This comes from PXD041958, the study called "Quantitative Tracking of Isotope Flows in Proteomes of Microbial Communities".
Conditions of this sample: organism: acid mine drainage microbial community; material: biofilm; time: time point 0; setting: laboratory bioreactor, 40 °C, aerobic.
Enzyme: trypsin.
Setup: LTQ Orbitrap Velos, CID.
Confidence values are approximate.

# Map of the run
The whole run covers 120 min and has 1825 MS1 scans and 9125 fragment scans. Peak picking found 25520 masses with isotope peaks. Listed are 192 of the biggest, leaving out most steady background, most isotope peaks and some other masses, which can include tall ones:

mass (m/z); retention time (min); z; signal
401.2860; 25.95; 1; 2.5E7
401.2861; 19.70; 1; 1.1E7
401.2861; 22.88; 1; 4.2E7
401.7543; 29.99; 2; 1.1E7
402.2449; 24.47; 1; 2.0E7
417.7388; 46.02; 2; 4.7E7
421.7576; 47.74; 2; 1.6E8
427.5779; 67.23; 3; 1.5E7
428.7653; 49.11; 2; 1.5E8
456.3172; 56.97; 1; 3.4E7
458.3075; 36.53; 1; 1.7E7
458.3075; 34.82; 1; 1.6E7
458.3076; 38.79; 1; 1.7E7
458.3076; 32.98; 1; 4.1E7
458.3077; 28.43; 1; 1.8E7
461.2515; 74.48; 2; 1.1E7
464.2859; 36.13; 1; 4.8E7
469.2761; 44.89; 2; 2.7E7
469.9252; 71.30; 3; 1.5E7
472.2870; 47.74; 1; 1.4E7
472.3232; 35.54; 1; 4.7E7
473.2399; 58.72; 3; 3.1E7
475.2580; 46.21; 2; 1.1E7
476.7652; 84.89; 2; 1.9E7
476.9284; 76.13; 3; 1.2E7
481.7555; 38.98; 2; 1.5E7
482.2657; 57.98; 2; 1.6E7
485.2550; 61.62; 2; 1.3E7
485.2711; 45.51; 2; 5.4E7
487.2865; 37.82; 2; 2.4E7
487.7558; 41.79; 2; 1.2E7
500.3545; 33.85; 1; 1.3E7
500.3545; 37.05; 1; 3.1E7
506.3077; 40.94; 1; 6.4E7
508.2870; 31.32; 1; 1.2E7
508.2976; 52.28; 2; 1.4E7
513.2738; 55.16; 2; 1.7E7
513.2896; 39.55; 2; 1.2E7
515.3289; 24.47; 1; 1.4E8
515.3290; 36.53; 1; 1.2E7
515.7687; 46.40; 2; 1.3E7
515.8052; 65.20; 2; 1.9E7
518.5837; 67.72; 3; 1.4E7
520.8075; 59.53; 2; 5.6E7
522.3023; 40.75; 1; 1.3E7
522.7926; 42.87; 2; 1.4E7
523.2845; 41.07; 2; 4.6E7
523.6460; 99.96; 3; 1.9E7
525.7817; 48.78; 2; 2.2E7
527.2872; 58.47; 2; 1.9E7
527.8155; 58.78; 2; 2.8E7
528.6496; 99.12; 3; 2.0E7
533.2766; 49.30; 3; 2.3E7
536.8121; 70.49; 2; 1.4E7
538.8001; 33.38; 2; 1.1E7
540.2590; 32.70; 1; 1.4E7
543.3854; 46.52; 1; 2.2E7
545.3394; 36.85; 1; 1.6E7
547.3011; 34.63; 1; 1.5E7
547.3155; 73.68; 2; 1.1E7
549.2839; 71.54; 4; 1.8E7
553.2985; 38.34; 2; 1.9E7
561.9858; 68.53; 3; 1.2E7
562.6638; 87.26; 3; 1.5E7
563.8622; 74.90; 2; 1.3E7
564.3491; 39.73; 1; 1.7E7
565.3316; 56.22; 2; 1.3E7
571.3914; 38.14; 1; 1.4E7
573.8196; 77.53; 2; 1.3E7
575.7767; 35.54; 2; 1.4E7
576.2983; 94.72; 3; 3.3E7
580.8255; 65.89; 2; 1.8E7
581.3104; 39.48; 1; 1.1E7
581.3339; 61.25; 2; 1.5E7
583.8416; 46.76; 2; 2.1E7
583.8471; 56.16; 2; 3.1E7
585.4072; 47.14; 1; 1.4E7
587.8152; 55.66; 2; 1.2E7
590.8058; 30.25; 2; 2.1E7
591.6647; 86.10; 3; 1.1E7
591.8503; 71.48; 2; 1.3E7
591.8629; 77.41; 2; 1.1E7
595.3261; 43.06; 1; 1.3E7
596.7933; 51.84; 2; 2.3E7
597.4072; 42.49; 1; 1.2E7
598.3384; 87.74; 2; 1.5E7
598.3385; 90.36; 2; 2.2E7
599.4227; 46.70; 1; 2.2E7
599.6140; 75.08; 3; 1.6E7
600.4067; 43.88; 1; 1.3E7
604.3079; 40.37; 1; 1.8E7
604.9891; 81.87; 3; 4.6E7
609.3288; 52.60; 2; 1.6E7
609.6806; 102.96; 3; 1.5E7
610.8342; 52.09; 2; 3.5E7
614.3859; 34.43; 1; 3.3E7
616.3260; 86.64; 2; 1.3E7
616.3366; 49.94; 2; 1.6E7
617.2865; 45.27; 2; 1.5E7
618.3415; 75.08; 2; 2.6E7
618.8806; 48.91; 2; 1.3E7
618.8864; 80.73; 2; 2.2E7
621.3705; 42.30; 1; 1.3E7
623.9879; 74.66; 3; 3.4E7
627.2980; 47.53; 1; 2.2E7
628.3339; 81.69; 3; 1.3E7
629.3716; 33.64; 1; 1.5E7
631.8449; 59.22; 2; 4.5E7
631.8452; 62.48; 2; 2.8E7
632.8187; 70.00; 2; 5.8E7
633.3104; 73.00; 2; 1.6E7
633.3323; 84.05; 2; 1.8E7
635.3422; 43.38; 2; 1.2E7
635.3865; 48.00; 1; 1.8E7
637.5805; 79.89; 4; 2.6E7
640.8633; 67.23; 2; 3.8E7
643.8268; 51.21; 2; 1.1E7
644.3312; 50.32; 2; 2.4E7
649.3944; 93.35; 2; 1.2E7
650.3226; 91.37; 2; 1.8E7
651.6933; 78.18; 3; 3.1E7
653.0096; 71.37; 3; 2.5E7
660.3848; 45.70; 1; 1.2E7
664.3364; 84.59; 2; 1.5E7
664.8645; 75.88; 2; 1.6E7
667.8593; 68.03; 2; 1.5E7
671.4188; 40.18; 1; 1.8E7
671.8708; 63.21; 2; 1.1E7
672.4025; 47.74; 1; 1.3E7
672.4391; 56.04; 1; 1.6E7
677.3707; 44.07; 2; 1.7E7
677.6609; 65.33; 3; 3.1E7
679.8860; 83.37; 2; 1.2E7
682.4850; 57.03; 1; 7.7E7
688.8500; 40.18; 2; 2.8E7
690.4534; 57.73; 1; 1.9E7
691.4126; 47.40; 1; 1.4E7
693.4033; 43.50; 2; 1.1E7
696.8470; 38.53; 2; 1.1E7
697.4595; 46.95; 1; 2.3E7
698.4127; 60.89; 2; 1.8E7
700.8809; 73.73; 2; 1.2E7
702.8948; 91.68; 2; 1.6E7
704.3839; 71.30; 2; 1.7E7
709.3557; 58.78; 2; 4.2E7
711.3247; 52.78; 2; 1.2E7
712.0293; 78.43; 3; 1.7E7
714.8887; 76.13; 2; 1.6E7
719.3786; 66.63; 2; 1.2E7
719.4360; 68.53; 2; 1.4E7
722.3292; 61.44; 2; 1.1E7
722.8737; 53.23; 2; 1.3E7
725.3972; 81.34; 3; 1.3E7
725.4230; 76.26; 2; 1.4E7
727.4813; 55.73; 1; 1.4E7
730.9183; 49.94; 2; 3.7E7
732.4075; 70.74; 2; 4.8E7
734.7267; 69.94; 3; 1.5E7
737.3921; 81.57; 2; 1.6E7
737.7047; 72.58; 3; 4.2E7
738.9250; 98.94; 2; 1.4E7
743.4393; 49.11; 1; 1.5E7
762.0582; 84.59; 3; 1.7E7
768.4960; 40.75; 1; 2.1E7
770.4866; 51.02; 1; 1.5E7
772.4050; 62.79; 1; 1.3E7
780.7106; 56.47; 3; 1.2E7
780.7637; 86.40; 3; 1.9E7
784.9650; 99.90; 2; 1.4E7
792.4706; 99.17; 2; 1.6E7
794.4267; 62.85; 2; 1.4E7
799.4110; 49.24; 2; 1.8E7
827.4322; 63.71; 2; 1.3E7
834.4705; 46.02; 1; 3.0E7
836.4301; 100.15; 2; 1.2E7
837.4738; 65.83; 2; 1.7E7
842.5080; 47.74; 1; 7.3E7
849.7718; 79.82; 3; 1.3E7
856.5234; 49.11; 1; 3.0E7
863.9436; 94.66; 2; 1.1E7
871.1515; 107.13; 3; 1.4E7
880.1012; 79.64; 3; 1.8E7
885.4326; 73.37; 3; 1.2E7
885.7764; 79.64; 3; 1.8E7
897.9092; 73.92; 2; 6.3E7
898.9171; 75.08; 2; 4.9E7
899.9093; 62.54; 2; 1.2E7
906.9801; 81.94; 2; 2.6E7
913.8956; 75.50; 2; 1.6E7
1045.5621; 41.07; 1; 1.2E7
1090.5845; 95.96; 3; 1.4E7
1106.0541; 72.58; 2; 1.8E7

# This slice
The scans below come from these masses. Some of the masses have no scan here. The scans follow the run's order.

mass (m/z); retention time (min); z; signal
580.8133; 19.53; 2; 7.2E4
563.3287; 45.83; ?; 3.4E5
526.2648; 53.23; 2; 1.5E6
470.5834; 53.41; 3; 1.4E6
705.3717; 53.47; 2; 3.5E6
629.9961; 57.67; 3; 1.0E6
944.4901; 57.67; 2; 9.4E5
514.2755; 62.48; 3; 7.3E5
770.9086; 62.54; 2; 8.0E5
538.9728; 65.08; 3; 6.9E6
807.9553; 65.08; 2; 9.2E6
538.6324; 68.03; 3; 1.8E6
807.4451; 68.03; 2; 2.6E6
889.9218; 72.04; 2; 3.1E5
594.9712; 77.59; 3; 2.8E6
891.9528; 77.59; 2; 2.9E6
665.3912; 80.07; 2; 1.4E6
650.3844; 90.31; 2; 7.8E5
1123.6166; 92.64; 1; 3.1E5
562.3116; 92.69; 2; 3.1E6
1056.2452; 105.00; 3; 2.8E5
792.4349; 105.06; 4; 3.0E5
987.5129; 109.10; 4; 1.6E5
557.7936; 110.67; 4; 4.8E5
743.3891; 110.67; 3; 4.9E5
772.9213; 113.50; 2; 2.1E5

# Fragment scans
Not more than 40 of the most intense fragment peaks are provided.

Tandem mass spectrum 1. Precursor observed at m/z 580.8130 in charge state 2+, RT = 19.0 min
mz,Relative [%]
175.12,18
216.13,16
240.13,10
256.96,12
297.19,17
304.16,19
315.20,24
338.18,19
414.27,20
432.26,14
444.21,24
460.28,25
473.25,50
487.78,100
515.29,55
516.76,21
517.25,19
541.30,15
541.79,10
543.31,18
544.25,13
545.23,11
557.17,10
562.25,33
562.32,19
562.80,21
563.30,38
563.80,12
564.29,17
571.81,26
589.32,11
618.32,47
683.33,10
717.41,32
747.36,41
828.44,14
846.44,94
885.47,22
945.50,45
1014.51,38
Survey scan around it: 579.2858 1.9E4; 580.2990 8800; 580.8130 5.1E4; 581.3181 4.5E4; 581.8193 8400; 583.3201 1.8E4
Sequence: GEKEKEALEK
Chance of being right: 85%
Other contenders: another sequence or form 15%
Identified fragments:
460.28,y4
589.32,y5 +E
717.41,y6 +K
487.78,y8^2 +KE
444.21,b4
885.47,b8
1014.51,b9 +E
828.44,y7-H2O
683.33,b6-H2O
571.81,prec-H2O^2

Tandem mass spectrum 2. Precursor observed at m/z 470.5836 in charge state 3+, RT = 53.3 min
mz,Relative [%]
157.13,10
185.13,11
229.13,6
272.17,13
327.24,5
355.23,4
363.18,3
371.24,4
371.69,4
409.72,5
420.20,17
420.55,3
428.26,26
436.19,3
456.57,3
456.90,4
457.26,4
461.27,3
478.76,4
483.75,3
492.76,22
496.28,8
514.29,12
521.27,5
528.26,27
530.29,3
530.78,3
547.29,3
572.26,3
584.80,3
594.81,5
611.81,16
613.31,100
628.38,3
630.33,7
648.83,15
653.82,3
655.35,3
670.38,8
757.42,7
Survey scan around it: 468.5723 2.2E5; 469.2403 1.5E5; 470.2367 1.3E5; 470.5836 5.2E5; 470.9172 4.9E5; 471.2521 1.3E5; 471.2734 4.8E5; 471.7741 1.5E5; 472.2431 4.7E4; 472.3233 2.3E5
Sequence: LAGLALTHEEAER
Chance of being right: 90%
Other contenders: nothing close
Identified fragments:
436.19,y7^2
528.26,y9^2 +AL
584.80,y10^2 +L
613.31,y11^2 +G
648.83,y12^2 +A
185.13,b2 +LA
355.23,b4 +GL
157.13,a2
327.24,a4

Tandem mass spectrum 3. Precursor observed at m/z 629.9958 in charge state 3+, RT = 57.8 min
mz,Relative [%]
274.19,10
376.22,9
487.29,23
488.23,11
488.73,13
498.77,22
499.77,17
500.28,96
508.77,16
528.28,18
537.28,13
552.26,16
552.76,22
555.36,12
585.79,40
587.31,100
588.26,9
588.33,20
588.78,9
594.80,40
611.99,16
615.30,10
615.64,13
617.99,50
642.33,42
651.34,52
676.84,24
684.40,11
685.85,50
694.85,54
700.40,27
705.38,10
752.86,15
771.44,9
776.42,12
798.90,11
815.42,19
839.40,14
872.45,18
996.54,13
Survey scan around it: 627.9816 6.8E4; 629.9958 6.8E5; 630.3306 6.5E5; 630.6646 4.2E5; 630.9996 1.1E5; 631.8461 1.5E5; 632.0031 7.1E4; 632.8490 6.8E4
Sequence: ALRETLSSGTGDLSPEVR
Chance of being right: 90%
Other contenders: nothing close
Identified fragments:
274.19,y2 +VR
500.28,y4 +PE
587.31,y5 +S
700.40,y6 +L
815.42,y7 +D
872.45,y8 +G
684.40,b6
771.44,b7 +S
508.77,b10^2 +SGT
537.28,b11^2 +G
594.80,b12^2 +D
651.34,b13^2 +L
694.85,b14^2 +S
499.77,b10-H2O^2
528.28,b11-H2O^2
585.79,b12-H2O^2
642.33,b13-H2O^2
685.85,b14-H2O^2
798.90,b16-H2O^2

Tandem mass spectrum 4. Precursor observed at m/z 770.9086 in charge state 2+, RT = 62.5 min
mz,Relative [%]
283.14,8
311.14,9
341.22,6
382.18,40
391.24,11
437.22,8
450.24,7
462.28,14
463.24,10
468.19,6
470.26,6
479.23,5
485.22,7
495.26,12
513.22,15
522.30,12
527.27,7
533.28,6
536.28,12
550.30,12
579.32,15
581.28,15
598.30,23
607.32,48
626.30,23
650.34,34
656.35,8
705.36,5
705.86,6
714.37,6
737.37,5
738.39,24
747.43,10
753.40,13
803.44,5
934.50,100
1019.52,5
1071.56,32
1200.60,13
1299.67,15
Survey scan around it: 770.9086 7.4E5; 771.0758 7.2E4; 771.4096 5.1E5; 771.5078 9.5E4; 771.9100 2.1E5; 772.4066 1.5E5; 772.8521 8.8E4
Sequence: IQVEHPVSESIFR
Chance of being right: 99%
Other contenders: nothing close
Identified fragments:
522.30,y4
934.50,y8
1071.56,y9 +H
536.28,y9^2
1200.60,y10 +E
1299.67,y11 +V
650.34,y11^2
714.37,y12^2 +Q
341.22,b3 +IQV
470.26,b4 +E
607.32,b5 +H
803.44,b7 +PV
1019.52,b9 +SE
527.27,y9-H2O^2
705.36,y12-H2O^2
705.86,y12-NH3^2
579.32,a5

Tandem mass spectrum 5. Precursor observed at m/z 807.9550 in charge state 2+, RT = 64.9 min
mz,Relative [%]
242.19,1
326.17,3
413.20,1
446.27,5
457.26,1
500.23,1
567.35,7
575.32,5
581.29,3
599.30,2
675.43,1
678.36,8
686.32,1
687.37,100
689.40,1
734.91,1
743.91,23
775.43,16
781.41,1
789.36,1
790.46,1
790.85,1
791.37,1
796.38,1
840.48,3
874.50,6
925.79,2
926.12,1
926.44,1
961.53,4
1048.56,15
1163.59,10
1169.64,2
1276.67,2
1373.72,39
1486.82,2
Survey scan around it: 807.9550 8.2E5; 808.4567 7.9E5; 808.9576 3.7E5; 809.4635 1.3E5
Sequence: KIPLDSSVSLETVAR
Chance of being right: 99%
Other contenders: nothing close
Identified fragments:
446.27,y4
575.32,y5 +E
775.43,y7 +SL
874.50,y8 +V
961.53,y9 +S
1048.56,y10 +S
1163.59,y11 +D
1276.67,y12 +L
1373.72,y13 +P
687.37,y13^2
1486.82,y14 +I
743.91,y14^2
242.19,b2 +KI
567.35,b5 +PLD
840.48,b8 +SSV
1169.64,b11 +SLE
678.36,y13-H2O^2
734.91,y14-H2O^2
326.17,internal PLD
413.20,internal PLDS
500.23,internal PLDSS
599.30,internal PLDSSV

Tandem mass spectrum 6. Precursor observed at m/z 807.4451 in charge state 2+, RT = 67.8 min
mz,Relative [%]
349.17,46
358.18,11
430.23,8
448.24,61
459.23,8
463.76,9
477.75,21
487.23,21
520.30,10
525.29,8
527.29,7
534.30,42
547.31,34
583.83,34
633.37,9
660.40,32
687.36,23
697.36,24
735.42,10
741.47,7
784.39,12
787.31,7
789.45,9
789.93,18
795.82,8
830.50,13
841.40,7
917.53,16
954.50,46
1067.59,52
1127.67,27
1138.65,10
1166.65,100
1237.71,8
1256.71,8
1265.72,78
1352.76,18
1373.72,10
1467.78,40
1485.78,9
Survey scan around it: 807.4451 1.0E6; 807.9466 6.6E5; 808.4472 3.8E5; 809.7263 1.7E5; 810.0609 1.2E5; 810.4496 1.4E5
Sequence: SGGREPLSGILVVSDK
Chance of being right: 99%
Other contenders: nothing close
Identified fragments:
349.17,y3 +SDK
448.24,y4 +V
547.31,y5 +V
660.40,y6 +L
830.50,y8 +GI
917.53,y9 +S
1127.67,y11 +PL
1256.71,y12 +E
735.42,y14^2 +GR
358.18,b4
487.23,b5 +E
697.36,b7 +PL
784.39,b8 +S
954.50,b10 +GI
477.75,b10^2
1067.59,b11 +L
534.30,b11^2
1166.65,b12 +V
583.83,b12^2
1265.72,b13 +V
633.37,b13^2
1352.76,b14 +S
1467.78,b15 +D
430.23,y4-H2O
525.29,b11-H2O^2
459.23,a5
1138.65,a12

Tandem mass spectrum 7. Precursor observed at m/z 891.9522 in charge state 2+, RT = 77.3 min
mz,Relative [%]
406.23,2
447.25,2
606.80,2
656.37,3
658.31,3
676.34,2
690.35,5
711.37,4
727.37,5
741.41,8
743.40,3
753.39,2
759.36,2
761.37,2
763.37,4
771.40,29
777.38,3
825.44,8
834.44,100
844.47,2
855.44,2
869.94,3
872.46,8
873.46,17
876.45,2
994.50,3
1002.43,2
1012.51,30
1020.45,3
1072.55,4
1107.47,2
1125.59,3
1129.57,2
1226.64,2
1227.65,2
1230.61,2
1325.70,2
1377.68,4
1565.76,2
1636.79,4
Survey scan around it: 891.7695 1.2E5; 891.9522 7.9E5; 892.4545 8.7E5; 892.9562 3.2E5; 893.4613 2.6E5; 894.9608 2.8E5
Sequence: DGERVTLPGFGTFSTAK
Chance of being right: 99%
Other contenders: nothing close
Identified fragments:
406.23,y4
711.37,y7 +GTF
1012.51,y10 +PGF
1125.59,y11 +L
1226.64,y12 +T
1325.70,y13 +V
741.41,y14^2 +R
834.44,y16^2 +GE
658.31,b6
771.40,b7 +L
1072.55,b10 +PGF
1129.57,b11 +G
1230.61,b12 +T
1377.68,b13 +F
1565.76,b15 +ST
1636.79,b16 +A
994.50,y10-H2O
825.44,y16-H2O^2
753.39,b7-H2O
606.80,b12-H2O^2
743.40,a7
1227.65,y12 M+1

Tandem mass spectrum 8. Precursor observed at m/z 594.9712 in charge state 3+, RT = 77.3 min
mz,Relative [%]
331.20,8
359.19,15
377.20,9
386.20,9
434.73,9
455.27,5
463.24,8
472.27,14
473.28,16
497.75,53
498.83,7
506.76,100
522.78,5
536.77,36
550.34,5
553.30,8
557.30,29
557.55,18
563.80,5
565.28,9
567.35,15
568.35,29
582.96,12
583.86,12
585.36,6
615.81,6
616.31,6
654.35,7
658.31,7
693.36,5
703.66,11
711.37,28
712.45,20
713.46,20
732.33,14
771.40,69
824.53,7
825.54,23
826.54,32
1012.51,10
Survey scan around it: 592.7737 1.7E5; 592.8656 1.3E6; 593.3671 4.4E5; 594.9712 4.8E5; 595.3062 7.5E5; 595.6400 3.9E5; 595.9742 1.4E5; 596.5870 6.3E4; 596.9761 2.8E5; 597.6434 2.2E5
Same neutral mass as scan 7, at another charge and at about the same time. Shared peaks include that scan's b6, b7, y7 and y10.
Sequence: DGERVTLPGFGTFSTAK
Chance of being right: 90%
Other contenders: nothing close
Identified fragments:
553.30,y5
654.35,y6 +T
711.37,y7 +G
1012.51,y10 +PGF
506.76,y10^2
658.31,b6
771.40,b7 +L
386.20,b7^2
434.73,b8^2 +P
463.24,b9^2 +G
536.77,b10^2 +F
565.28,b11^2 +G
615.81,b12^2 +T
693.36,y7-H2O
497.75,y10-H2O^2
377.20,b7-H2O^2
616.31,b12^2 M+1

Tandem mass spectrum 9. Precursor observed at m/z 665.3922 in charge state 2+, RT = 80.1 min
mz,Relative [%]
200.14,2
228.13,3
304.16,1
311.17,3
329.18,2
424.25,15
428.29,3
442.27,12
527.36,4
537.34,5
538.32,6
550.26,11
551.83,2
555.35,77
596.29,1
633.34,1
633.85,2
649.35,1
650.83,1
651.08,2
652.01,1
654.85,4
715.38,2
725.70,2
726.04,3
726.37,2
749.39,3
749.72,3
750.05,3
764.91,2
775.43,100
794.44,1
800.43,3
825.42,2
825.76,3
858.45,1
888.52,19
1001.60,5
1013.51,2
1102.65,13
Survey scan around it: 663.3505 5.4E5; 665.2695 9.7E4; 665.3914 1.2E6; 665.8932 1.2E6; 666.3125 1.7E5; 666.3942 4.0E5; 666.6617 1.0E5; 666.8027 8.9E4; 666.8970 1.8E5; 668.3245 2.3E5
Sequence: NITLIPYSPLAK
Chance of being right: 90%
Other contenders: nothing close
Identified fragments:
428.29,y4
775.43,y7 +PYS
888.52,y8 +I
1001.60,y9 +L
1102.65,y10 +T
551.83,y10^2
228.13,b2 +NI
329.18,b3 +T
442.27,b4 +L
555.35,b5 +I
311.17,b3-H2O
424.25,b4-H2O
537.34,b5-H2O
538.32,b5-NH3
200.14,a2
527.36,a5

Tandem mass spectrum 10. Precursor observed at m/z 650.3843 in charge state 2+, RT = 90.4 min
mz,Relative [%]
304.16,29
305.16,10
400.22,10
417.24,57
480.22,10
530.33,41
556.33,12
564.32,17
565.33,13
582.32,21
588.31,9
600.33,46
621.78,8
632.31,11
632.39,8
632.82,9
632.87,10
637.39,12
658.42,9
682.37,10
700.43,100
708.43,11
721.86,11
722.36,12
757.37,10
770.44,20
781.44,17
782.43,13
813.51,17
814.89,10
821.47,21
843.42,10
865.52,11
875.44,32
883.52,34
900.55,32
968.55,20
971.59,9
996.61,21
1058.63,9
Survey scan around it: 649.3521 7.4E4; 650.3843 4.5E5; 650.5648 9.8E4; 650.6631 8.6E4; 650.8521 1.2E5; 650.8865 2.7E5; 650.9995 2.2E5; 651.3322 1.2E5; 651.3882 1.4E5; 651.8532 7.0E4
Sequence: GIASASLGLLLER
Chance of being right: 99%
Other contenders: nothing close
Identified fragments:
304.16,y2 +ER
417.24,y3 +L
530.33,y4 +L
700.43,y6 +GL
813.51,y7 +L
900.55,y8 +S
971.59,y9 +A
1058.63,y10 +S
565.33,y11^2 +A
400.22,b5
600.33,b7 +SL
770.44,b9 +GL
883.52,b10 +L
996.61,b11 +L
556.33,y11-H2O^2
582.32,b7-H2O
865.52,b10-H2O

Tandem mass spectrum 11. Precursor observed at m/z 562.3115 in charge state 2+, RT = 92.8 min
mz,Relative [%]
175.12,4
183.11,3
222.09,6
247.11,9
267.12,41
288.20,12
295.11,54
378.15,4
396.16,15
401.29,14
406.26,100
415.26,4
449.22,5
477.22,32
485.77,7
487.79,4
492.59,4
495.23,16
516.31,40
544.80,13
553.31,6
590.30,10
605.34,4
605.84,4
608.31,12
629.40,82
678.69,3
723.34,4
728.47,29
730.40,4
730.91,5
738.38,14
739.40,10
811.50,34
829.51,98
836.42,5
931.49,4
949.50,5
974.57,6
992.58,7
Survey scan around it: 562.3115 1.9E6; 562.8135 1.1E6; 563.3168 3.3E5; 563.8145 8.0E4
Sequence: MYTVIDLLR
Chance of being right: 99%
Other contenders: nothing close
Identified fragments:
175.12,y1 +R
288.20,y2 +L
401.29,y3 +L
516.31,y4 +D
629.40,y5 +I
728.47,y6 +V
829.51,y7 +T
415.26,y7^2
992.58,y8 +Y
295.11,b2 +MY
396.16,b3 +T
495.23,b4 +V
608.31,b5 +I
723.34,b6 +D
836.42,b7 +L
949.50,b8 +L
811.50,y7-H2O
406.26,y7-H2O^2
974.57,y8-H2O
487.79,y8-H2O^2
378.15,b3-H2O
477.22,b4-H2O
590.30,b5-H2O
931.49,b8-H2O
267.12,a2
553.31,prec-H2O^2

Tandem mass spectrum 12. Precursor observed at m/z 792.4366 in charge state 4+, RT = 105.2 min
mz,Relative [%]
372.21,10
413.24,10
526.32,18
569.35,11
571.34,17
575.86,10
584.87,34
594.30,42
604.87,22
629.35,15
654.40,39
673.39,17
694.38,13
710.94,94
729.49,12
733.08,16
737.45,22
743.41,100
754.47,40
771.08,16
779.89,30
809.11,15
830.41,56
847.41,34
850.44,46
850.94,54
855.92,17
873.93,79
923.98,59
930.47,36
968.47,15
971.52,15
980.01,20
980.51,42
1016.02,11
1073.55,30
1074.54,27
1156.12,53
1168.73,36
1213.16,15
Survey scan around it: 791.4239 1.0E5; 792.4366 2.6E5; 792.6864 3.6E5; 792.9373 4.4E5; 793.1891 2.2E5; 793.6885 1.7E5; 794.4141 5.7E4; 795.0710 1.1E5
Sequence: SIQ[Deamidated]LKPVGTVLAVLSTDEGSAKDIPAWIQ[Deamidated]K
Chance of being right: 85%
Other contenders: another sequence or form 15%
Identified fragments:
743.41,y6
372.21,y6^2
971.52,y8 +DI
629.35,y11^2 +SAK
779.89,y14^2 +DEG
830.41,y15^2 +T
873.93,y16^2 +S
930.47,y17^2 +L
980.01,y18^2 +V
571.34,b5
569.35,b11^2
604.87,b12^2 +A
654.40,b13^2 +V
710.94,b14^2 +L
754.47,b15^2 +S
1156.12,b23^2
771.08,b23^3
980.51,y18^2 M+1

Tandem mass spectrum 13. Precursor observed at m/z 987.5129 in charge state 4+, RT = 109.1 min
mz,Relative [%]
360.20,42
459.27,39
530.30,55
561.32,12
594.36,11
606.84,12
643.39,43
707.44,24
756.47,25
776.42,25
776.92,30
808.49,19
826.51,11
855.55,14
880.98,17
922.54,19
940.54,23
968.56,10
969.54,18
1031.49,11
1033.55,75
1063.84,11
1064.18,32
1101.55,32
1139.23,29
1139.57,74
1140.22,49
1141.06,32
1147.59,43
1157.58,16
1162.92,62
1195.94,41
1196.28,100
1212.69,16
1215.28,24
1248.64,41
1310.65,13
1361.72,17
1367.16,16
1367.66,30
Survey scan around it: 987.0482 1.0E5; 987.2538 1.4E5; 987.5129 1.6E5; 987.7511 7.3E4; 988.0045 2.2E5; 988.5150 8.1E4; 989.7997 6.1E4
Sequence: LLEAIPEKEVEDFHSAEDLLDPQNPMEVLLAVGQR as its M+2 isotope
Chance of being right: 60%
Other contenders: another sequence or form 40%
Identified fragments:
360.20,y3 +GQR
459.27,y4 +V
530.30,y5 +A
643.39,y6 +L
756.47,y7 +L
855.55,y8 +V
1212.69,y11 +PME
606.84,y11^2
776.42,y14^2 +PQN
1367.16,b24^2
1063.84,b28^3
1101.55,b29^3 +L
1139.23,b30^3 +L
1162.92,b31^3 +A
1195.94,b32^3 +V
1139.57,y21-NH3^2
776.92,y14^2 M+1
1196.28,b32^3 M+1
1367.66,b24^2 M+1

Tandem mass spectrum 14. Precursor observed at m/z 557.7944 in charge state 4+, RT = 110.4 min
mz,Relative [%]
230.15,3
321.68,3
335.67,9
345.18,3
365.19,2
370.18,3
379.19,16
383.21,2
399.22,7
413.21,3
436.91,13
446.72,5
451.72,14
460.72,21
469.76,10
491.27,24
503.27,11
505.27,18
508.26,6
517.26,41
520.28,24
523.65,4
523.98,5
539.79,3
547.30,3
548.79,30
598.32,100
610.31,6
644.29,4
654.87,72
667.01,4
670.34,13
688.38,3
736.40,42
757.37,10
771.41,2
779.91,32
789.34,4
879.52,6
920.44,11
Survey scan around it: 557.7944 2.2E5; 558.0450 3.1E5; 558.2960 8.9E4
Sequence: TKDPDISYIVSALDN[Deamidated]LVAHR
Chance of being right: 90%
Other contenders: nothing close
Identified fragments:
383.21,y3 +AHR
413.21,y7^2
469.76,y8^2 +L
505.27,y9^2 +A
548.79,y10^2 +S
598.32,y11^2 +V
399.22,y11^3
654.87,y12^2 +I
436.91,y12^3
736.40,y13^2 +Y
491.27,y13^3
779.91,y14^2 +S
520.28,y14^3
667.01,y18^3
230.15,b2 +TK
345.18,b3 +D
670.34,b6 +PDI
335.67,b6^2
757.37,b7 +S
379.19,b7^2
920.44,b8 +Y
460.72,b8^2
517.26,b9^2 +I
610.31,b11^2 +VS
539.79,y10-H2O^2
370.18,b7-H2O^2
451.72,b8-H2O^2
508.26,b9-H2O^2

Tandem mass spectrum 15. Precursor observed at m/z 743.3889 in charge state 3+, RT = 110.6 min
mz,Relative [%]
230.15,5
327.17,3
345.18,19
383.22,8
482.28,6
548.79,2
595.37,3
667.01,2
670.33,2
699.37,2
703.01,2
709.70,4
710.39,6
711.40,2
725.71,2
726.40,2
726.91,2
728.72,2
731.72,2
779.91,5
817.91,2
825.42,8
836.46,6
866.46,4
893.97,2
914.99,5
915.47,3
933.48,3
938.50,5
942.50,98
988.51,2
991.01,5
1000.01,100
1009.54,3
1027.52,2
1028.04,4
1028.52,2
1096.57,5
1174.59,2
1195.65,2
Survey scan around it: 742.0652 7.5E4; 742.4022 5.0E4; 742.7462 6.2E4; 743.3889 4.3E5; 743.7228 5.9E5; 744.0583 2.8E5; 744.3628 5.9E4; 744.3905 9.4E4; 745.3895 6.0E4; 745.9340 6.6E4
Same neutral mass as scan 14, in a different charge state and at about the same time. Recurring here: that scan's b2, b3, y3, y10^2, y14^2 and y18^3.
Sequence: TKDPDISYIVSALDN[Deamidated]LVAHR
Chance of being right: 99%
Other contenders: nothing close
Identified fragments:
383.22,y3 +AHR
482.28,y4 +V
595.37,y5 +L
710.39,y6 +N[Deamidated]
825.42,y7 +D
938.50,y8 +L
1009.54,y9 +A
1096.57,y10 +S
548.79,y10^2
1195.65,y11 +V
779.91,y14^2 +SYI
836.46,y15^2 +I
893.97,y16^2 +D
942.50,y17^2 +P
1000.01,y18^2 +D
667.01,y18^3
709.70,y19^3 +K
230.15,b2 +TK
345.18,b3 +D
1027.52,b19^2
933.48,y17-H2O^2
991.01,y18-H2O^2
327.17,b3-H2O

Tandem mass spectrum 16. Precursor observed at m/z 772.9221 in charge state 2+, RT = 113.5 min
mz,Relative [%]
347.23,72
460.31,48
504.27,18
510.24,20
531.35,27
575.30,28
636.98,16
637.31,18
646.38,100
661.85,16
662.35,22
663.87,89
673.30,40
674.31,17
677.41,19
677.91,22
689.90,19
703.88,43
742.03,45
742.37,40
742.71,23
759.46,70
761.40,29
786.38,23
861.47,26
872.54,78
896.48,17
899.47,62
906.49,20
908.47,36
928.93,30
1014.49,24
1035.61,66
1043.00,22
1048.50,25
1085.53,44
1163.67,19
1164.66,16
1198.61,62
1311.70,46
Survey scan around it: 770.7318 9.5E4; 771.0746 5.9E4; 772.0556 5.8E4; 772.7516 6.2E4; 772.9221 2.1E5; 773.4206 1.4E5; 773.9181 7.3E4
Sequence: AFYQYLLDAIISK
Chance of being right: 99%
Other contenders: nothing close
Identified fragments:
347.23,y3 +ISK
460.31,y4 +I
531.35,y5 +A
646.38,y6 +D
759.46,y7 +L
872.54,y8 +L
1035.61,y9 +Y
1163.67,y10 +Q
663.87,y11^2 +Y
510.24,b4
673.30,b5 +Y
786.38,b6 +L
899.47,b7 +L
1014.49,b8 +D
1085.53,b9 +A
1198.61,b10 +I
1311.70,b11 +I

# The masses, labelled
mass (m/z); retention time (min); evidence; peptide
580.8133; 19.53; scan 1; GEKEKEALEK
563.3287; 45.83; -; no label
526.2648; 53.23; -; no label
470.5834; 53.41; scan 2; LAGLALTHEEAER
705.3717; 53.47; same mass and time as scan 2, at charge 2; LAGLALTHEEAER
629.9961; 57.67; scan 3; ALRETLSSGTGDLSPEVR
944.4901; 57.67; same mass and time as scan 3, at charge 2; ALRETLSSGTGDLSPEVR
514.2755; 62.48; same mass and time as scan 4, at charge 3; IQVEHPVSESIFR
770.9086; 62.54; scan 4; IQVEHPVSESIFR
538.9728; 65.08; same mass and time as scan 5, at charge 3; KIPLDSSVSLETVAR
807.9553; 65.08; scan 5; KIPLDSSVSLETVAR
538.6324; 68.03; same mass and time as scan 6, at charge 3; SGGREPLSGILVVSDK
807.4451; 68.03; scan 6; SGGREPLSGILVVSDK
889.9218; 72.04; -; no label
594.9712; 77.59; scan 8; DGERVTLPGFGTFSTAK
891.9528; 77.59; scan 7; DGERVTLPGFGTFSTAK
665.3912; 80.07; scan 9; NITLIPYSPLAK
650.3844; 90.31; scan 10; GIASASLGLLLER
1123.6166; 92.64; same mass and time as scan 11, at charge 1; MYTVIDLLR
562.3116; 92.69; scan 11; MYTVIDLLR
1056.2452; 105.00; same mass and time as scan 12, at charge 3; SIQ[Deamidated]LKPVGTVLAVLSTDEGSAKDIPAWIQ[Deamidated]K
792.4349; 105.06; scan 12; SIQ[Deamidated]LKPVGTVLAVLSTDEGSAKDIPAWIQ[Deamidated]K
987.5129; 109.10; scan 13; LLEAIPEKEVEDFHSAEDLLDPQNPMEVLLAVGQR as its M+2 isotope (uncertain)
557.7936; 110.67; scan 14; TKDPDISYIVSALDN[Deamidated]LVAHR
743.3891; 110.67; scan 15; TKDPDISYIVSALDN[Deamidated]LVAHR
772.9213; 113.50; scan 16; AFYQYLLDAIISK